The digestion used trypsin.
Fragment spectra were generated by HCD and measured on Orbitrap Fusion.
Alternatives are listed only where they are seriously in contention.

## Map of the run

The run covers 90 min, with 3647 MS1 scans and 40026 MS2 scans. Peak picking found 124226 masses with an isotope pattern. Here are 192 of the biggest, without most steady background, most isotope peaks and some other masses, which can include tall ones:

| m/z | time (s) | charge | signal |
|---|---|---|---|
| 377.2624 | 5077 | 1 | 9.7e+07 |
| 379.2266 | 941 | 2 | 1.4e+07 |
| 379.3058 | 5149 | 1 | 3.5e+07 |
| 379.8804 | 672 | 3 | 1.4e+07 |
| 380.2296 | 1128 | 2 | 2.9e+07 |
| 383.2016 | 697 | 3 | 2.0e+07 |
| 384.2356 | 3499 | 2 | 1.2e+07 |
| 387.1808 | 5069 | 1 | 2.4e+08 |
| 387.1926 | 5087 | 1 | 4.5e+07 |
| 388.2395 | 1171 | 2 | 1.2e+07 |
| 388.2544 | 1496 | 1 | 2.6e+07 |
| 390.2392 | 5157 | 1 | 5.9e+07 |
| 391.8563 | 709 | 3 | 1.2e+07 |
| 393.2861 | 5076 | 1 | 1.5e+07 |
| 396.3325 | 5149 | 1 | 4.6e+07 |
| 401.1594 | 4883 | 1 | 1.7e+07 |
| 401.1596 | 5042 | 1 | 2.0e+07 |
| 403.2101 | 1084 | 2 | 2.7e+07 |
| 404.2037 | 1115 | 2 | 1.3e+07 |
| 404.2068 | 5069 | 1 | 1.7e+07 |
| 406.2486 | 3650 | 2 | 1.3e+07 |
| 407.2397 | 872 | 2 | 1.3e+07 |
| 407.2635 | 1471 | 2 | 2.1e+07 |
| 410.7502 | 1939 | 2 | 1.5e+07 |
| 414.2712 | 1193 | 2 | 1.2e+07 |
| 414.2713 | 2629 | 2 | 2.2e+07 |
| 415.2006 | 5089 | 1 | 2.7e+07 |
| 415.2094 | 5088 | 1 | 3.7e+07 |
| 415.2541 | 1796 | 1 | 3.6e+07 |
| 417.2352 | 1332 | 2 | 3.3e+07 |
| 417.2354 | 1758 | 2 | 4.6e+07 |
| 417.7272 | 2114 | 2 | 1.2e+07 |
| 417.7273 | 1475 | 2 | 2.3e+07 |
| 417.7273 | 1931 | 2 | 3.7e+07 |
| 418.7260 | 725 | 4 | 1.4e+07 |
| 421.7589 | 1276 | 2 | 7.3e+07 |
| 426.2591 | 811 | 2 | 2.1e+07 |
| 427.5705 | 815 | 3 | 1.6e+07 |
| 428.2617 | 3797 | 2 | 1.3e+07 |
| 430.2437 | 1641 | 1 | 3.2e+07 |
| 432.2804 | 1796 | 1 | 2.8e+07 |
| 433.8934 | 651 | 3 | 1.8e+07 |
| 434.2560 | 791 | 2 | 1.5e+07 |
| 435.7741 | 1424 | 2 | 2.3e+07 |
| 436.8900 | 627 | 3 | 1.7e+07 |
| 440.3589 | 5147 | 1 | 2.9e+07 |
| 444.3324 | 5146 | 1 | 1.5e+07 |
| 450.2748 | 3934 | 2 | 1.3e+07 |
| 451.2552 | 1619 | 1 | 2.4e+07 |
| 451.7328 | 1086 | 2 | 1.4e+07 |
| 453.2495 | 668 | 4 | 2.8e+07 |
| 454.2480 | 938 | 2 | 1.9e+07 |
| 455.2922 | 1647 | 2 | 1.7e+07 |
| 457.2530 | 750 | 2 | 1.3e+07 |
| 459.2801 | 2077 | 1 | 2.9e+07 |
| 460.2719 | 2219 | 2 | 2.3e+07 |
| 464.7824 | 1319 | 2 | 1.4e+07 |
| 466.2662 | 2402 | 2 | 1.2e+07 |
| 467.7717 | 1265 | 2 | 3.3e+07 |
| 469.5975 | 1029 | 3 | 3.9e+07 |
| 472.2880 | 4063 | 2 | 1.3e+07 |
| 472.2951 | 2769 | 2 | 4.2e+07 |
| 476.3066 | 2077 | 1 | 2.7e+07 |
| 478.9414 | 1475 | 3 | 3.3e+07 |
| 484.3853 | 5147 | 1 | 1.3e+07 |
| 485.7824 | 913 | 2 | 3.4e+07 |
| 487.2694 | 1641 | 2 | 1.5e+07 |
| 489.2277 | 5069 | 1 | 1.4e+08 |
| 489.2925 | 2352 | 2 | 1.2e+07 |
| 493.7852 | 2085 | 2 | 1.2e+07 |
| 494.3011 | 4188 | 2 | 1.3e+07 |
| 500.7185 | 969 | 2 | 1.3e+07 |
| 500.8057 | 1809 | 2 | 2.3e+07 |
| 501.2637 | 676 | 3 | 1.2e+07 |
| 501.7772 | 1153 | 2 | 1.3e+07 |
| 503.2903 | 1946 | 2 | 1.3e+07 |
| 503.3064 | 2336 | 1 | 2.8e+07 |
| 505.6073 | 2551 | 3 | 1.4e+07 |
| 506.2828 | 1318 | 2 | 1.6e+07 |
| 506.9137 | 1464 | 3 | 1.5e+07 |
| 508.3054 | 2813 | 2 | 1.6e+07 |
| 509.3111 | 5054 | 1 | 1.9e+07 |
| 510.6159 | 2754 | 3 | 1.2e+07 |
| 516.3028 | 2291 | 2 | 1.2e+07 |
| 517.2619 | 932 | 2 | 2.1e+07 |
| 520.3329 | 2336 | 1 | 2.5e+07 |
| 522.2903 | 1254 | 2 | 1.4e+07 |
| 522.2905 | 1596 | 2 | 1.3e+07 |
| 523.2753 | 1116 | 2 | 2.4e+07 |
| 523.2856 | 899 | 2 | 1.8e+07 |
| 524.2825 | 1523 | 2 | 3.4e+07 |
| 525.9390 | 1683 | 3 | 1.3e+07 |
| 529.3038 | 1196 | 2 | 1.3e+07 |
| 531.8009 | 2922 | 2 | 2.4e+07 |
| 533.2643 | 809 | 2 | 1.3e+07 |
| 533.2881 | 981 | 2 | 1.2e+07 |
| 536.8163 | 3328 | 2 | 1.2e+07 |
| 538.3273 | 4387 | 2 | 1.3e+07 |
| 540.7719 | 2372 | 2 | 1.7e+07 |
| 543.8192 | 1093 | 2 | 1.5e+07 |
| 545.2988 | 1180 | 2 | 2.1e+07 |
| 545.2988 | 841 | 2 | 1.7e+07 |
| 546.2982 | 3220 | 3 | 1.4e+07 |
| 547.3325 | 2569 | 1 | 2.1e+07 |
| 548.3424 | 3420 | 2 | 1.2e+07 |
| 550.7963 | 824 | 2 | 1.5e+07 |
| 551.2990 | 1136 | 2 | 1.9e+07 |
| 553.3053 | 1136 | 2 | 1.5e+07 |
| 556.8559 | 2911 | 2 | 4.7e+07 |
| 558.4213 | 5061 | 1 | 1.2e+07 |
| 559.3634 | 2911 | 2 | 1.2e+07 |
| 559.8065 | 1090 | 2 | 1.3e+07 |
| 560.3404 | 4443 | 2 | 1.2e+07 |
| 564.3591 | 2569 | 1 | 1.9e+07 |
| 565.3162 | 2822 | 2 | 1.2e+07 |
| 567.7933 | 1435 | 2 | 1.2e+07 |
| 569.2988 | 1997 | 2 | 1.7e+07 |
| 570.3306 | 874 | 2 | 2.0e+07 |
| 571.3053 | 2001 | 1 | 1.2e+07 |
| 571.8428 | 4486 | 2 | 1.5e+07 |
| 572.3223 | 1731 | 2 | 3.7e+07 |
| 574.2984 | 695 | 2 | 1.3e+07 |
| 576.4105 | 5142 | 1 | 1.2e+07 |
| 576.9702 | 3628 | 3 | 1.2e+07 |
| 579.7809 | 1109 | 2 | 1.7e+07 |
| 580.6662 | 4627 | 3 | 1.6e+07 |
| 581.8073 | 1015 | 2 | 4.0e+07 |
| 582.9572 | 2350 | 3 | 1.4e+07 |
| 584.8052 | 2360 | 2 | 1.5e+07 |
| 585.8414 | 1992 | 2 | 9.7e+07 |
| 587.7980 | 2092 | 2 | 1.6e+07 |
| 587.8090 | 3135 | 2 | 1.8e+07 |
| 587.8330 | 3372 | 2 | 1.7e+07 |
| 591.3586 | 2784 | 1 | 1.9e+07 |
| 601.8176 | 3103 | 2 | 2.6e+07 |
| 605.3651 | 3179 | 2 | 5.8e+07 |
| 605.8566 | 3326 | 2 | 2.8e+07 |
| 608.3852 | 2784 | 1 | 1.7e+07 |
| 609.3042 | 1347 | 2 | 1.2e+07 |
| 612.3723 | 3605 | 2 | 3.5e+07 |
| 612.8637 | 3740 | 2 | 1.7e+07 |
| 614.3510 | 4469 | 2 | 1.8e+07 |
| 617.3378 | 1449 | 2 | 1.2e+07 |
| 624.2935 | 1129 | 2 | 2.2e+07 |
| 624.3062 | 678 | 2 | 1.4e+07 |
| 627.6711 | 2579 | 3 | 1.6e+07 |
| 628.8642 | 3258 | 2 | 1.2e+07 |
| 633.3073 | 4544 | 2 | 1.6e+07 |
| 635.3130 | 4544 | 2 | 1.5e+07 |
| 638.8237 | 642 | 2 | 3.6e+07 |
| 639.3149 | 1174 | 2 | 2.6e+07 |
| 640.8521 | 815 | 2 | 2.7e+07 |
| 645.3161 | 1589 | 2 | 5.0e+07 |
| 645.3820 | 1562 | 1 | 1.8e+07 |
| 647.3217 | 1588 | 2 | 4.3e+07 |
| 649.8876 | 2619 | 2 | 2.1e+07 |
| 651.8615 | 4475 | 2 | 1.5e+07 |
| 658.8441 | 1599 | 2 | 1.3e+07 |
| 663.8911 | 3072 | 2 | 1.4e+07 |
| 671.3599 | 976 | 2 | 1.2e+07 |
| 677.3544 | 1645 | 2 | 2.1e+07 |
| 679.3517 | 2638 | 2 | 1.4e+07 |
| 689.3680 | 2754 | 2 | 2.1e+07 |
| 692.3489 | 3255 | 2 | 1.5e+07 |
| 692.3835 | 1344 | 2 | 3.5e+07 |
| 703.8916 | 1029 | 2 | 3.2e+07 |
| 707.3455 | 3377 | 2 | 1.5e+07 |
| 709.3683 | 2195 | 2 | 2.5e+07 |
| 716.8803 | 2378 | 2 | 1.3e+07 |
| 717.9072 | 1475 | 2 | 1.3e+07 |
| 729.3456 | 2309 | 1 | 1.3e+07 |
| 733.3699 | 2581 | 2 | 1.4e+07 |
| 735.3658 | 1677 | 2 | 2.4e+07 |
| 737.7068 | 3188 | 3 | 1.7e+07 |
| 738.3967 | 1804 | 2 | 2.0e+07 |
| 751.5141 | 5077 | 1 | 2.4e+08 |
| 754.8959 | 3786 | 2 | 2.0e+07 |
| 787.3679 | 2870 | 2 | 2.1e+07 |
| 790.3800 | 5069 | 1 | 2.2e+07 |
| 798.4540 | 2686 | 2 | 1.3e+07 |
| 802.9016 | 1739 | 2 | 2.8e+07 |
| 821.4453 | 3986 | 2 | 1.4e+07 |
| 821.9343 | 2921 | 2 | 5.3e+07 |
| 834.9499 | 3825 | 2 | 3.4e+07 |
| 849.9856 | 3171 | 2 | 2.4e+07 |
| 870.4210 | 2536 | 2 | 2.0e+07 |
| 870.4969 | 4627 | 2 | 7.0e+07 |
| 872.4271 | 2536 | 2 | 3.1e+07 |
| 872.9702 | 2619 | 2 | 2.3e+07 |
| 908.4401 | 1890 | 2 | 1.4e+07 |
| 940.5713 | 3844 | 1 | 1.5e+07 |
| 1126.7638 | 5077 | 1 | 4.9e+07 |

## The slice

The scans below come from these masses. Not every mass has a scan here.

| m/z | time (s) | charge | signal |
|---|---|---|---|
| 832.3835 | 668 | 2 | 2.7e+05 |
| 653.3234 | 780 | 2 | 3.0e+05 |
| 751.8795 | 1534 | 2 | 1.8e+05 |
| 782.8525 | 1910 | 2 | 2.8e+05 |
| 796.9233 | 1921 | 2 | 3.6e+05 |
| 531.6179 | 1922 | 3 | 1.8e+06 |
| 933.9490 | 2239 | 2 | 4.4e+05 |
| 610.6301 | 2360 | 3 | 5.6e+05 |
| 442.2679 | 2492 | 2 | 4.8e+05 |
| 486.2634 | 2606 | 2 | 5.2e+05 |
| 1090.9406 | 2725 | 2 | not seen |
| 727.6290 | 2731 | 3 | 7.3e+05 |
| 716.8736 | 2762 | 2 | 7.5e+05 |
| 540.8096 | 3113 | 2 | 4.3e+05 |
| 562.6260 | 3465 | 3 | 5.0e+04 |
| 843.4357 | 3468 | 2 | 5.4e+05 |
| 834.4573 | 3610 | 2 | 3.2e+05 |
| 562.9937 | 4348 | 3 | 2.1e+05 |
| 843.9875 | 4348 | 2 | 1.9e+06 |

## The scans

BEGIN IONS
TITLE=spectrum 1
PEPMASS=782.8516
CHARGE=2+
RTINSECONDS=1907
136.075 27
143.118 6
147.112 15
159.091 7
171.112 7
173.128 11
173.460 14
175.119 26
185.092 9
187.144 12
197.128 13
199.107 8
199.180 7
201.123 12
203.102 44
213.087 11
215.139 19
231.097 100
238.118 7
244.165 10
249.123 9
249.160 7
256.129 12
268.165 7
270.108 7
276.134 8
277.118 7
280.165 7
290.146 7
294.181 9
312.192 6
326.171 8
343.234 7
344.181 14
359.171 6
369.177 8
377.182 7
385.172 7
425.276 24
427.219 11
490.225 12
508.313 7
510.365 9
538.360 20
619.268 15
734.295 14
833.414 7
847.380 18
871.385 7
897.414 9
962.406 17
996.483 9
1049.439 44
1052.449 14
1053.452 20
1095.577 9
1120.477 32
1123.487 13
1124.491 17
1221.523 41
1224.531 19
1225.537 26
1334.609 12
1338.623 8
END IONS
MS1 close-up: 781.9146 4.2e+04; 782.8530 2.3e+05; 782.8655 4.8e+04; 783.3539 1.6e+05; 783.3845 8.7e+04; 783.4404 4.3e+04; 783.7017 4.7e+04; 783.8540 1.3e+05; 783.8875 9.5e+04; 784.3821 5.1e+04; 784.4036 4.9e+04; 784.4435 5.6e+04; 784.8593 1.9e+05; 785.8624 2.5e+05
Candidate sequences:
  TEITASDIDEAEDR [99%]
Annotated peaks: 175.119 [y1] | 187.144 [int(IT-28)] | 197.128 [int(IT-18)] | 203.102 [a2] | 213.087 [b2-18] | 215.139 [int(IT)] | 231.097 [b2] | 290.146 [y2] | 326.171 [b3-18] | 344.181 [b3] | 427.219 [b4-18] | 490.225 [y4] | 619.268 [y5] | 734.295 [y6] | 847.380 [y7] | 962.406 [y8] | 1049.439 [y9] | 1120.477 [y10] | 1221.523 [y11] | 1334.609 [y12]

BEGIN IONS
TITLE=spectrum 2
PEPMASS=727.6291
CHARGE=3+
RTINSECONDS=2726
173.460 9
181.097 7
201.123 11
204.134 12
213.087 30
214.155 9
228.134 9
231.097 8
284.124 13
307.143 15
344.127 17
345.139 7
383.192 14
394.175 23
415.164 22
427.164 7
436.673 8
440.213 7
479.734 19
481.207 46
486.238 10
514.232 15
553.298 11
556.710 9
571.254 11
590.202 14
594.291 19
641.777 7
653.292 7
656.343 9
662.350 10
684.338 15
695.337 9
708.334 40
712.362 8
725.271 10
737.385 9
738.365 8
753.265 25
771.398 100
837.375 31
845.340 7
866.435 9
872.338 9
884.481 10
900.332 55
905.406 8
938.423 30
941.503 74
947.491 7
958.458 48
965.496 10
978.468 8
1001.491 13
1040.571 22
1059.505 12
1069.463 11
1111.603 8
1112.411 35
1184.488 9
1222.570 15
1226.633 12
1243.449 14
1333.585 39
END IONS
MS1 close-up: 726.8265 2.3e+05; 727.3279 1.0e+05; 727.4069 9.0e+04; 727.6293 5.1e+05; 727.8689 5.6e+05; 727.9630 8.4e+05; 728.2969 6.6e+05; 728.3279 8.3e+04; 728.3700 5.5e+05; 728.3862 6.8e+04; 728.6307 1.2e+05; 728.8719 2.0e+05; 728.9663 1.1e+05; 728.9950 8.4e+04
Candidate sequences:
  YC[Carbamidomethyl]EHYFPDMTENLSSC[Carbamidomethyl]K [99%]
Annotated peaks: 307.143 [y2] | 344.127 [int(PDM)] | 345.139 [int(TEN)] | 394.175 [y3] | 481.207 [y4] | 556.710 [b8^2] | 590.202 [b4] | 594.291 [y5] | 708.334 [y6] | 725.271 [a5] | 753.265 [b5] | 837.375 [y7] | 872.338 [a6] | 900.332 [b6] | 938.423 [y8] | 1069.463 [y9] | 1112.411 [b8] | 1184.488 [y10] | 1243.449 [b9]

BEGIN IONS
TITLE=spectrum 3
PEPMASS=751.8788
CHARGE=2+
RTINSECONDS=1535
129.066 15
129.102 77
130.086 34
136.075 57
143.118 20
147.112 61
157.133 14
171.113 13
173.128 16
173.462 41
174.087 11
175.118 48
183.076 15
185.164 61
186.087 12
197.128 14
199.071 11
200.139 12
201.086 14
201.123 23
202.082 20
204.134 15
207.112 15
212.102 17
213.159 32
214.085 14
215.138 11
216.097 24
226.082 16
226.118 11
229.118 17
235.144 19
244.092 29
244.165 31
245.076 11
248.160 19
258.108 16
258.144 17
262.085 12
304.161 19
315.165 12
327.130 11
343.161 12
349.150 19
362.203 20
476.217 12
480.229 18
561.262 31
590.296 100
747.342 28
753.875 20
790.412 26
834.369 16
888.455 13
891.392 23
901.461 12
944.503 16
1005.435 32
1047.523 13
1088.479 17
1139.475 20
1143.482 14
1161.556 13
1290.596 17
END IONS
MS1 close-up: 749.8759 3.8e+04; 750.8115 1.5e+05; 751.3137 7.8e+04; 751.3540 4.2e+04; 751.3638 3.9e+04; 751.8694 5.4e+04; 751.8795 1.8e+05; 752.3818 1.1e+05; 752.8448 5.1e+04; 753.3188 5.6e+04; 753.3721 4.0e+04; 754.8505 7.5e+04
Candidate sequences:
  LVENEQSLPMSQK [99%]
Annotated peaks: 129.102 [y1-18] | 130.086 [y1-17] | 147.112 [y1] | 185.164 [a2] | 213.159 [b2] | 258.144 [y2-17] | 343.161 [int(VEN)] | 362.203 [y3] | 476.217 [y4-17] | 590.296 [y5] | 790.412 [y7] | 1161.556 [y10] | 1290.596 [y11]

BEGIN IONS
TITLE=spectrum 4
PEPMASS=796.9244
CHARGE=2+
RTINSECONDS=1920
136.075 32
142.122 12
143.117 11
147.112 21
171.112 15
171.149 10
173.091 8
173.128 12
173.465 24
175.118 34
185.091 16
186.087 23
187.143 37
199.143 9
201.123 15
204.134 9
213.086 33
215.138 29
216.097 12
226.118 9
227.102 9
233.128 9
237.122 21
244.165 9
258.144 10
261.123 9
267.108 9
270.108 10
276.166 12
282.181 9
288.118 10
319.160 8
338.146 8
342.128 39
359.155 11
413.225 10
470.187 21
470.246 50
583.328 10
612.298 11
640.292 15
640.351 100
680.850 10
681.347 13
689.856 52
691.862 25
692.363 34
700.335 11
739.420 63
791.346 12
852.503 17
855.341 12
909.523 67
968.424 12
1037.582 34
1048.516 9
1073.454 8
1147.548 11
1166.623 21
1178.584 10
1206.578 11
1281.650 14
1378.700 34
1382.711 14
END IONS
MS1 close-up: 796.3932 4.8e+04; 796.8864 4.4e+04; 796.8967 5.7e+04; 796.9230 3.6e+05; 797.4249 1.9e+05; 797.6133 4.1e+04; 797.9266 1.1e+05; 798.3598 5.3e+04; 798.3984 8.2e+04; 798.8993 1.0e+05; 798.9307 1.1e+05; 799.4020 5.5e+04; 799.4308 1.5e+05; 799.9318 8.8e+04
Candidate sequences:
  LTPDEQGLVGIGHTR [99%]
Annotated peaks: 143.117 [int(GL-28)] | 171.112 [int(GL)] | 175.118 [y1] | 185.091 [int(PD-28)] | 186.087 [int(QG)] | 187.143 [a2] | 213.086 [int(PD)] | 215.138 [b2] | 276.166 [y2] | 342.128 [int(PDE)] | 413.225 [y3] | 470.187 [int(PDEQ)] | 470.246 [y4] | 583.328 [y5] | 640.292 [int(PDEQGL)] | 640.351 [y6] | 680.850 [y13-18^2] | 681.347 [y13-17^2] | 689.856 [y13^2] | 739.420 [y7] | 852.503 [y8] | 909.523 [y9] | 1037.582 [y10] | 1166.623 [y11] | 1281.650 [y12] | 1378.700 [y13]

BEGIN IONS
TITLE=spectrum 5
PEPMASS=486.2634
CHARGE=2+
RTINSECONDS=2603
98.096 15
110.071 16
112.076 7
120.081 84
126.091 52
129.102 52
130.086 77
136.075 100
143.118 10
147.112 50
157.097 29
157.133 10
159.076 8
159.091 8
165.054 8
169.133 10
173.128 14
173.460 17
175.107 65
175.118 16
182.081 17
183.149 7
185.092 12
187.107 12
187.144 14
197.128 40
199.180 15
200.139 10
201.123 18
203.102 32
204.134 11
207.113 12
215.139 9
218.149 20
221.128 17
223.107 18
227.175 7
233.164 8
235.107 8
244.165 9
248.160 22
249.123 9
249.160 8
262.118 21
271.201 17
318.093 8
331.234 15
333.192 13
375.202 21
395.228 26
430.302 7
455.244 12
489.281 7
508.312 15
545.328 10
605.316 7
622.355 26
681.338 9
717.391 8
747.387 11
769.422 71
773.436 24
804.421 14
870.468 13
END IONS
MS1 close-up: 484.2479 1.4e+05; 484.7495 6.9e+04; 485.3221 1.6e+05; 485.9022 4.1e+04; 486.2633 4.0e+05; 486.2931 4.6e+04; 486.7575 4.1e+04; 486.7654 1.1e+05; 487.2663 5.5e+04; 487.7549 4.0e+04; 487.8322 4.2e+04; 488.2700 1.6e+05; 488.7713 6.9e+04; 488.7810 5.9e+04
Candidate sequences:
  TTFNLFTK [99%]
Annotated peaks: 120.081 [F immonium] | 129.102 [y1-18] | 130.086 [y1-17] | 147.112 [y1] | 175.107 [a2] | 185.092 [b2-18] | 203.102 [b2] | 248.160 [y2] | 375.202 [int(FNL)] | 395.228 [y3] | 508.312 [y4] | 622.355 [y5] | 769.422 [y6] | 870.468 [y7]

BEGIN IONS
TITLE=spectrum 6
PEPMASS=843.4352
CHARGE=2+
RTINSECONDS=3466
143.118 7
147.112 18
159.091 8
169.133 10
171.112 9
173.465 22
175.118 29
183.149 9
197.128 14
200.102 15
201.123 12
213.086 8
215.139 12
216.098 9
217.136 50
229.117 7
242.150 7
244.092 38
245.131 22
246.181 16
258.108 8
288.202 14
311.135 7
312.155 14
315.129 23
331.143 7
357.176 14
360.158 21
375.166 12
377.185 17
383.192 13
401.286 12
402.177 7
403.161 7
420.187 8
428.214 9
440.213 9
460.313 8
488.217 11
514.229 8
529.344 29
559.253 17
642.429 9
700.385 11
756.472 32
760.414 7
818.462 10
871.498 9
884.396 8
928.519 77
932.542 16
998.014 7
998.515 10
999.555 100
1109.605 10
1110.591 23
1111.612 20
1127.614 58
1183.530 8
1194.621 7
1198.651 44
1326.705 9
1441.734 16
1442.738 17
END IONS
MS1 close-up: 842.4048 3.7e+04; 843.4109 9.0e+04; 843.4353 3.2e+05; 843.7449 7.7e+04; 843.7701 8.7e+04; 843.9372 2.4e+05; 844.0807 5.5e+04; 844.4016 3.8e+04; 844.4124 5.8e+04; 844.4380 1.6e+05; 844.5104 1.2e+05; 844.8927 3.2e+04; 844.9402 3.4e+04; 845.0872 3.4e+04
Candidate sequences:
  QLDQAMAGDNIGALLR [98%]
Annotated peaks: 175.118 [y1] | 242.150 [b2] | 244.092 [int(AGD)] | 288.202 [y2] | 315.129 [int(DQA)] | 331.143 [int(QAM)] | 357.176 [b3] | 401.286 [y3] | 402.177 [int(QAMA)] | 428.214 [int(LDQA)] | 529.344 [y5] | 642.429 [y6] | 756.472 [y7] | 871.498 [y8] | 928.519 [y9] | 999.555 [y10]

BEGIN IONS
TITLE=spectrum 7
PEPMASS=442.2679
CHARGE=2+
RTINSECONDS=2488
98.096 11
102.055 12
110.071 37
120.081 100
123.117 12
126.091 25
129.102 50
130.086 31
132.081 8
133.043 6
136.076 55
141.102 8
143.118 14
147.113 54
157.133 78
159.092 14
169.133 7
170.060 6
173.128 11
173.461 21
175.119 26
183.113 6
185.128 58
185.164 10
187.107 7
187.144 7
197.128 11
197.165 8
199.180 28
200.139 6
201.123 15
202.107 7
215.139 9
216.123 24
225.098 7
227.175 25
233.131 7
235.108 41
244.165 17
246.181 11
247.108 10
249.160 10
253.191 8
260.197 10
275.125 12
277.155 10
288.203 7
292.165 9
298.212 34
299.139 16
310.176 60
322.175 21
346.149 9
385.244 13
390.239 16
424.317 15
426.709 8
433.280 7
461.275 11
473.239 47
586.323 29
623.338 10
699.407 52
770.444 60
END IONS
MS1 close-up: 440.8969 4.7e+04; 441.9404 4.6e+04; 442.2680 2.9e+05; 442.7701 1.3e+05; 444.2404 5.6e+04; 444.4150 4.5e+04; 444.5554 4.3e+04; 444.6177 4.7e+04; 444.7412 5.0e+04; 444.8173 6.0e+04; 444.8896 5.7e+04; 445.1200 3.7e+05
Candidate sequences:
  IALLYYK [30%]
  IALIYYK [30%]
  LALLYYK [30%]
Mass alone cannot separate the I and L versions.
Annotated peaks (best match): 129.102 [y1-18] | 130.086 [y1-17] | 136.076 [Y immonium] | 147.113 [y1] | 157.133 [a2] | 185.128 [b2] | 199.180 [int(LL-28)] | 227.175 [int(LL)] | 249.160 [int(LY-28)] | 277.155 [int(LY)] | 292.165 [y2-18] | 298.212 [b3] | 310.176 [y2] | 390.239 [int(LLY)] | 461.275 [int(ALLY)] | 473.239 [y3] | 586.323 [y4] | 699.407 [y5] | 770.444 [y6]

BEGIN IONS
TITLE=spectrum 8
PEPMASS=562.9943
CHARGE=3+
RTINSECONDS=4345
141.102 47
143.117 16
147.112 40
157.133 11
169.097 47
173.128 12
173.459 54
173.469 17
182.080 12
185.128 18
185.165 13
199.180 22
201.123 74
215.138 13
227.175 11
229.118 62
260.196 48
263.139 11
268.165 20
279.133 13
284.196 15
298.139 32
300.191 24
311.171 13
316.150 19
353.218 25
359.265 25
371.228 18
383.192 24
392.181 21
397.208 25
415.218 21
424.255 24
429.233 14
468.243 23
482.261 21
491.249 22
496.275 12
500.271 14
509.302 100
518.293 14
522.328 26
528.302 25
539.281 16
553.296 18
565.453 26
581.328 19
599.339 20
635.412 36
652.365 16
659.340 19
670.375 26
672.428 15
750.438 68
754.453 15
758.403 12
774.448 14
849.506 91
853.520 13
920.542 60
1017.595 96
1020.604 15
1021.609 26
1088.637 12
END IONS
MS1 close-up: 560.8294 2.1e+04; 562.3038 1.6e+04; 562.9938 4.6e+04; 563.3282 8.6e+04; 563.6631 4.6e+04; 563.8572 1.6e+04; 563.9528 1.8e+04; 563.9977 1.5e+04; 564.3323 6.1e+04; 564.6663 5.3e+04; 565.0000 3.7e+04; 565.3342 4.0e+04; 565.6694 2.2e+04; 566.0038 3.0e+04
Candidate sequences:
  VESVIAAPAVDLYVLK [99%]
Annotated peaks: 141.102 [int(AP-28)] | 147.112 [y1] | 157.133 [int(IA-28)] | 169.097 [int(AP)] | 185.128 [int(IA)] | 201.123 [a2] | 229.118 [b2] | 260.196 [y2] | 263.139 [int(YV)] | 268.165 [int(PAV)] | 284.196 [int(VIA)] | 298.139 [b3-18] | 300.191 [int(SVI)] | 311.171 [int(AAPA)] | 316.150 [b3] | 353.218 [int(IAAP)] | 359.265 [y3] | 371.228 [int(SVIA)] | 383.192 [int(PAVD)] | 392.181 [int(DLY)] | 397.208 [b4-18] | 415.218 [b4] | 429.233 [int(ESVI)] | 491.249 [int(VDLY)] | 496.275 [int(PAVDL)] | 509.302 [y9^2] | 522.328 [y4] | 528.302 [b5] | 581.328 [b6-18] | 599.339 [b6] | 635.412 [y5] | 652.365 [b7-18] | 659.340 [int(PAVDLY)] | 670.375 [b7] | 750.438 [y6] | 849.506 [y7] | 920.542 [y8] | 1017.595 [y9] | 1088.637 [y10]

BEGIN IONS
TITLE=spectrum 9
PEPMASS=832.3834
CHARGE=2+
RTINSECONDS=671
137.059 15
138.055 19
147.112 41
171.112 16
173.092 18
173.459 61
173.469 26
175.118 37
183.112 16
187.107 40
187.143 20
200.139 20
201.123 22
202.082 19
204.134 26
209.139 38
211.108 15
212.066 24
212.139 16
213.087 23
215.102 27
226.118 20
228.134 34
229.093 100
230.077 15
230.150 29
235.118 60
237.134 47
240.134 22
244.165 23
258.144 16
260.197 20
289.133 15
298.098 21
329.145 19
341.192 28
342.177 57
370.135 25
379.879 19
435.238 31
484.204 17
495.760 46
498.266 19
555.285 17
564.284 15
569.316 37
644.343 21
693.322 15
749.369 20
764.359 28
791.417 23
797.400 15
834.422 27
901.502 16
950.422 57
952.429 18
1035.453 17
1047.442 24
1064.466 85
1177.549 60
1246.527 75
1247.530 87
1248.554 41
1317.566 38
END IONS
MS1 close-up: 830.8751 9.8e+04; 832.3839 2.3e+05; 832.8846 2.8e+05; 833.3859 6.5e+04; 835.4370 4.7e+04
Candidate sequences:
  VDNSALNGEAEEC[Carbamidomethyl]KK [99%]
Annotated peaks: 147.112 [y1] | 187.107 [a2] | 215.102 [b2] | 329.145 [b3] | 435.238 [y3] | 564.284 [y4] | 693.322 [y5] | 764.359 [y6] | 950.422 [y8] | 1047.442 [y9-17] | 1064.466 [y9] | 1177.549 [y10]

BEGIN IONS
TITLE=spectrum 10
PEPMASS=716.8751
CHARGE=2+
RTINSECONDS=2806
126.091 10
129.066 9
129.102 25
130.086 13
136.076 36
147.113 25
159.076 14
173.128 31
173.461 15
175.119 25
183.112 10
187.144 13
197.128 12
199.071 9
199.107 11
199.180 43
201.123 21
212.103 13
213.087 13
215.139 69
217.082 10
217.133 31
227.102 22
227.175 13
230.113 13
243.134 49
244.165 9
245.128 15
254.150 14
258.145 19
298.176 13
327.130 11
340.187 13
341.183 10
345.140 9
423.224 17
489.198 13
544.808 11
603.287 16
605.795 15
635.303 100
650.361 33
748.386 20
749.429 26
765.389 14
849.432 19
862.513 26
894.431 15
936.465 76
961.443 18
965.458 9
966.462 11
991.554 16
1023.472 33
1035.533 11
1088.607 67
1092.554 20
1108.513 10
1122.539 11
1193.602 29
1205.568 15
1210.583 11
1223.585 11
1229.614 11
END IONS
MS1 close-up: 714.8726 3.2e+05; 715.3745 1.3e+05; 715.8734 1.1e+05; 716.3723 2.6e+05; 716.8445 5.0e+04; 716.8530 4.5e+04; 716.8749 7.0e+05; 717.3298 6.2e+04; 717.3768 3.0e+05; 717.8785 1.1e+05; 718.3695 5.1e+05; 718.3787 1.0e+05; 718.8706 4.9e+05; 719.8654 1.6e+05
Candidate sequences:
  AGTDPELVYQAIR [99%]
Annotated peaks: 129.066 [b2] | 136.076 [Y immonium] | 175.119 [y1] | 212.103 [b3-18] | 230.113 [b3] | 327.130 [b4-18] | 340.187 [int(PEL)] | 345.140 [b4] | 544.808 [y9^2] | 650.361 [y5] | 749.429 [y6] | 862.513 [y7] | 991.554 [y8] | 1088.607 [y9]

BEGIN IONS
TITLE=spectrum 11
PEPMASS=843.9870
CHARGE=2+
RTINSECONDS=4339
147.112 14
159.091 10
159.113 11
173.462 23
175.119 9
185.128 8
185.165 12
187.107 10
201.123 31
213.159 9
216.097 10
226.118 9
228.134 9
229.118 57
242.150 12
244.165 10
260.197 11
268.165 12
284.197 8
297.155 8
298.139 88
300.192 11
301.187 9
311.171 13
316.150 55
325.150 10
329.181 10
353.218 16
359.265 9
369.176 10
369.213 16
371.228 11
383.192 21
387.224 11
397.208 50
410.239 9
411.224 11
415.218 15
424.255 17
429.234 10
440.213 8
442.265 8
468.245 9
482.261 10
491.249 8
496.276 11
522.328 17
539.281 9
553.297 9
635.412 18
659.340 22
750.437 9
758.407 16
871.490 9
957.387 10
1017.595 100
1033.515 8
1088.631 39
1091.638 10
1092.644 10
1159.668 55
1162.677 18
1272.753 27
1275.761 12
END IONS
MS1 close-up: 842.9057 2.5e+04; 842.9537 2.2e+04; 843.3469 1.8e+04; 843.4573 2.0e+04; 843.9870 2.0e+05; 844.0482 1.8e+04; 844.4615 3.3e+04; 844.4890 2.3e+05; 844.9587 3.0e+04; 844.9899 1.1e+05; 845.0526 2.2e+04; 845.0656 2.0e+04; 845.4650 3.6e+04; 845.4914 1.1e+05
The same neutral mass as scan 8, at another charge and at about the same time. The peaks in common include scan 8's y1, y2, y3, y4, y5, y6, y9 and y10.
Candidate sequences:
  VESVIAAPAVDLYVLK [99%]
Annotated peaks: 147.112 [y1] | 159.113 [int(SV-28)] | 185.128 [int(IA)] | 185.165 [int(VI-28)] | 187.107 [int(SV)] | 201.123 [a2] | 213.159 [int(VI)] | 229.118 [b2] | 260.197 [y2] | 268.165 [int(PAV)] | 284.197 [int(VIA)] | 298.139 [b3-18] | 300.192 [int(SVI)] | 311.171 [int(AAPA)] | 316.150 [b3] | 353.218 [int(IAAP)] | 359.265 [y3] | 371.228 [int(SVIA)] | 383.192 [int(PAVD)] | 387.224 [a4] | 397.208 [b4-18] | 415.218 [b4] | 429.234 [int(ESVI)] | 491.249 [int(VDLY)] | 496.276 [int(PAVDL)] | 522.328 [y4] | 635.412 [y5] | 659.340 [int(PAVDLY)] | 750.437 [y6] | 1017.595 [y9] | 1088.631 [y10] | 1159.668 [y11] | 1272.753 [y12]

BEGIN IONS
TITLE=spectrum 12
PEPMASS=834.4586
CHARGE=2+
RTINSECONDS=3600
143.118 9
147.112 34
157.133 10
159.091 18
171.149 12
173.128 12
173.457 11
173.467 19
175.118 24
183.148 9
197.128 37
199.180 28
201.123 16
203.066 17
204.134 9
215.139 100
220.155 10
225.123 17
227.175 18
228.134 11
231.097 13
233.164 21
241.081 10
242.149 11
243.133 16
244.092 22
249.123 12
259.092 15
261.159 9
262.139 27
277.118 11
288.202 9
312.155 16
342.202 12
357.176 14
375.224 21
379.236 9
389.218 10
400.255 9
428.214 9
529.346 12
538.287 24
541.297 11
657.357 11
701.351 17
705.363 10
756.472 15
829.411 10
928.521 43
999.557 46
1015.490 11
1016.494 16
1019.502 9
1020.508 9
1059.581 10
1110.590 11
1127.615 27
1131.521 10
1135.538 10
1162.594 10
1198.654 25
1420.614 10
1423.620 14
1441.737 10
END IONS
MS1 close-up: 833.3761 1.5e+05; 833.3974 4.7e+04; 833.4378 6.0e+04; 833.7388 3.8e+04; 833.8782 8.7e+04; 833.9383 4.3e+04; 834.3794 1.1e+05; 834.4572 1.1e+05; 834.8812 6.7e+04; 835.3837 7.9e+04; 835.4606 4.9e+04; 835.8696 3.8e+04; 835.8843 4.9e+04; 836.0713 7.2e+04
Candidate sequences:
  LLDQAQAGDNIGALLR [98%]
Annotated peaks: 175.118 [y1] | 199.180 [a2] | 227.175 [b2] | 242.149 [int(IGA)] | 244.092 [int(AGD)] | 288.202 [y2] | 342.202 [b3] | 357.176 [int(LDQ)] | 428.214 [int(LDQA)] | 529.346 [y5] | 541.297 [b5] | 756.472 [y7] | 928.521 [y9] | 999.557 [y10] | 1110.590 [y11-17] | 1127.615 [y11] | 1198.654 [y12] | 1441.737 [y14]

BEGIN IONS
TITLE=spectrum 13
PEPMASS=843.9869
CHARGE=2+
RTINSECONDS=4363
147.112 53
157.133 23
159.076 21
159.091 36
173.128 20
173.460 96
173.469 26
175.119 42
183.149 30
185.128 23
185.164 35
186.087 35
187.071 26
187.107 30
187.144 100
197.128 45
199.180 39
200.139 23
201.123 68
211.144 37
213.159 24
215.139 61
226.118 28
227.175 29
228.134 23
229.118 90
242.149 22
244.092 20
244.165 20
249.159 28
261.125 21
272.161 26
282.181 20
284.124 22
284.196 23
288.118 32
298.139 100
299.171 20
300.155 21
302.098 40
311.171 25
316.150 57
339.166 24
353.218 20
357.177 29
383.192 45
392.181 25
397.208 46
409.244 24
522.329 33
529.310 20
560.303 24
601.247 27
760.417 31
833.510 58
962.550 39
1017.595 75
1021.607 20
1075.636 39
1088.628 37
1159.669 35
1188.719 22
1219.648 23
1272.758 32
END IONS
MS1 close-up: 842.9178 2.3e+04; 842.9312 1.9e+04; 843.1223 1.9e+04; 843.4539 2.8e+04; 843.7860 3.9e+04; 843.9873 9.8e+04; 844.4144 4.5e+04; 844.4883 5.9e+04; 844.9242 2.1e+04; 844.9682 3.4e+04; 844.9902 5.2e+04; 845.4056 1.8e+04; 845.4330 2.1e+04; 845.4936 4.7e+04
Same precursor as scan 11 and at about the same time. Recurring here: scan 11's b2, b3, y1, y4, y9, y10, y11 and y12.
Candidate sequences:
  VESVIAAPAVDLYVLK [99%]
Annotated peaks: 147.112 [y1] | 201.123 [a2] | 229.118 [b2] | 284.196 [int(VIA)] | 298.139 [b3-18] | 311.171 [int(AAPA)] | 316.150 [b3] | 353.218 [int(IAAP)] | 383.192 [int(PAVD)] | 392.181 [int(DLY)] | 397.208 [b4-18] | 522.329 [y4] | 1017.595 [y9] | 1088.628 [y10] | 1159.669 [y11] | 1272.758 [y12]

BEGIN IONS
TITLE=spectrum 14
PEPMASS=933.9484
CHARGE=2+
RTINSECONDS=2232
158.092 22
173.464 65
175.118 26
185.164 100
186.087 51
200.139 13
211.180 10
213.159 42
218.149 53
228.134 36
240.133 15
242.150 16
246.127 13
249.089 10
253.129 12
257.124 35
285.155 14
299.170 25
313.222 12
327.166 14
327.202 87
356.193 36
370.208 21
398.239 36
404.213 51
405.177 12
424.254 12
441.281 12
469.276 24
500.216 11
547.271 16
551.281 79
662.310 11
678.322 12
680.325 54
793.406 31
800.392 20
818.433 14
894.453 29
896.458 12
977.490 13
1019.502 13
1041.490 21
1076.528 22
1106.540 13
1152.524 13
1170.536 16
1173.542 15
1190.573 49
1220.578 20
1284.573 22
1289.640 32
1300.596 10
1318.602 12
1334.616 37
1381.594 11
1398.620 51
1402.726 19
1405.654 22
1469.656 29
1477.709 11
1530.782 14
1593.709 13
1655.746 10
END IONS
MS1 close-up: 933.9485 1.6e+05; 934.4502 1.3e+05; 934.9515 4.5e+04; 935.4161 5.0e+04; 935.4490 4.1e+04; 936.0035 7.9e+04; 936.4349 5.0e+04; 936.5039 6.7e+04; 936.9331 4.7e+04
Candidate sequences: unknown

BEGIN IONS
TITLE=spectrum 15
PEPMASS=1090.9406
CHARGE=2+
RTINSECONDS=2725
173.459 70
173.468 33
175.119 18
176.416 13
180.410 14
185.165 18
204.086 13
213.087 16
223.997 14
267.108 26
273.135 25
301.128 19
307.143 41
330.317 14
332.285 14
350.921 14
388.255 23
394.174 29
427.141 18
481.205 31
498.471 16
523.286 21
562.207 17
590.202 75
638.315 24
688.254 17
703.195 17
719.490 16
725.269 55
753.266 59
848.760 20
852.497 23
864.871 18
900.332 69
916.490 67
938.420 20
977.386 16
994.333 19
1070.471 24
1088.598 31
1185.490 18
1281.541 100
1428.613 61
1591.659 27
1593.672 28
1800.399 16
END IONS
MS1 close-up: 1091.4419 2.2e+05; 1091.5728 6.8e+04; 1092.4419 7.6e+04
The same neutral mass as scan 2, in a different charge state and at about the same time. Shared peaks include scan 2's b4, b5, b6, y2, y3, y4 and y8.
Candidate sequences:
  YC[Carbamidomethyl]EHYFPDMTENLSSC[Carbamidomethyl]K [99%]
Annotated peaks: 307.143 [y2] | 394.174 [y3] | 427.141 [int(C[Carbamidomethyl]EH)] | 481.205 [y4] | 562.207 [a4] | 590.202 [b4] | 688.254 [int(PDMTEN)] | 725.269 [a5] | 753.266 [b5] | 864.871 [y14^2] | 900.332 [b6] | 938.420 [y8] | 1281.541 [y11] | 1428.613 [y12] | 1591.659 [y13]

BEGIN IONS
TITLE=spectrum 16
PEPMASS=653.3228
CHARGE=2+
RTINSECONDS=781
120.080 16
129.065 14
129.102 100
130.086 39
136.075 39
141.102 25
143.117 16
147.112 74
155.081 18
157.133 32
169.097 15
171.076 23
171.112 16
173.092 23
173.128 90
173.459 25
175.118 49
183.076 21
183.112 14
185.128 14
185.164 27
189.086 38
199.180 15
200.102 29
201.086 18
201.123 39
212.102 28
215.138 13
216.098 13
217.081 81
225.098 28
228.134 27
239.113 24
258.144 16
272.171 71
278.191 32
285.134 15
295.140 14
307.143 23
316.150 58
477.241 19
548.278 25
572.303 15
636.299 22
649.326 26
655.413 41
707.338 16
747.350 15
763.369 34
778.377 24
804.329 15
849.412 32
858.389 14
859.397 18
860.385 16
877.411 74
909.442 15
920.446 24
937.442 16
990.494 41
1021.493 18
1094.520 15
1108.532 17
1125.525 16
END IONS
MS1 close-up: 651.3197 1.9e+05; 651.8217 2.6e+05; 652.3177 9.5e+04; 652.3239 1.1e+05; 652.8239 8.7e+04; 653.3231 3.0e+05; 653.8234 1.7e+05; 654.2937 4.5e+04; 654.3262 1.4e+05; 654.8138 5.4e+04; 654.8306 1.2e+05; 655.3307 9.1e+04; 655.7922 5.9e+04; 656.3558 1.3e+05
Candidate sequences:
  TDVLNNTASTNR [99%]
Annotated peaks: 175.118 [y1] | 189.086 [a2] | 217.081 [b2] | 316.150 [b3] | 477.241 [y4] | 548.278 [y5] | 649.326 [y6] | 763.369 [y7] | 859.397 [y8-18] | 860.385 [y8-17] | 877.411 [y8] | 990.494 [y9]

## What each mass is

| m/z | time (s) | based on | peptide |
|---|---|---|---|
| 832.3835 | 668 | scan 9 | VDNSALNGEAEEC[Carbamidomethyl]KK |
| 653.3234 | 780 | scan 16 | TDVLNNTASTNR |
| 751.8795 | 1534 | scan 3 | LVENEQSLPMSQK |
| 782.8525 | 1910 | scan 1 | TEITASDIDEAEDR |
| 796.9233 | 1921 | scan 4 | LTPDEQGLVGIGHTR |
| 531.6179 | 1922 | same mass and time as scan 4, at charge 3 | LTPDEQGLVGIGHTR |
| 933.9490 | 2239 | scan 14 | unlabelled |
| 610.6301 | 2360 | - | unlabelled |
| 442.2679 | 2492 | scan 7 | IALLYYK (I or L uncertain) |
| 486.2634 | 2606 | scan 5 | TTFNLFTK |
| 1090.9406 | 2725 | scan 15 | YC[Carbamidomethyl]EHYFPDMTENLSSC[Carbamidomethyl]K |
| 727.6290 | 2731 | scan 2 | YC[Carbamidomethyl]EHYFPDMTENLSSC[Carbamidomethyl]K |
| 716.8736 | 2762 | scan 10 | AGTDPELVYQAIR |
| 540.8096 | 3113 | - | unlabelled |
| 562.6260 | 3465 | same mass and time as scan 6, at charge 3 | QLDQAMAGDNIGALLR |
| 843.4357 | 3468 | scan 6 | QLDQAMAGDNIGALLR |
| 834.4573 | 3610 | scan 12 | LLDQAQAGDNIGALLR |
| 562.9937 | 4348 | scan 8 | VESVIAAPAVDLYVLK |
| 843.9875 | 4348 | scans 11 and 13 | VESVIAAPAVDLYVLK |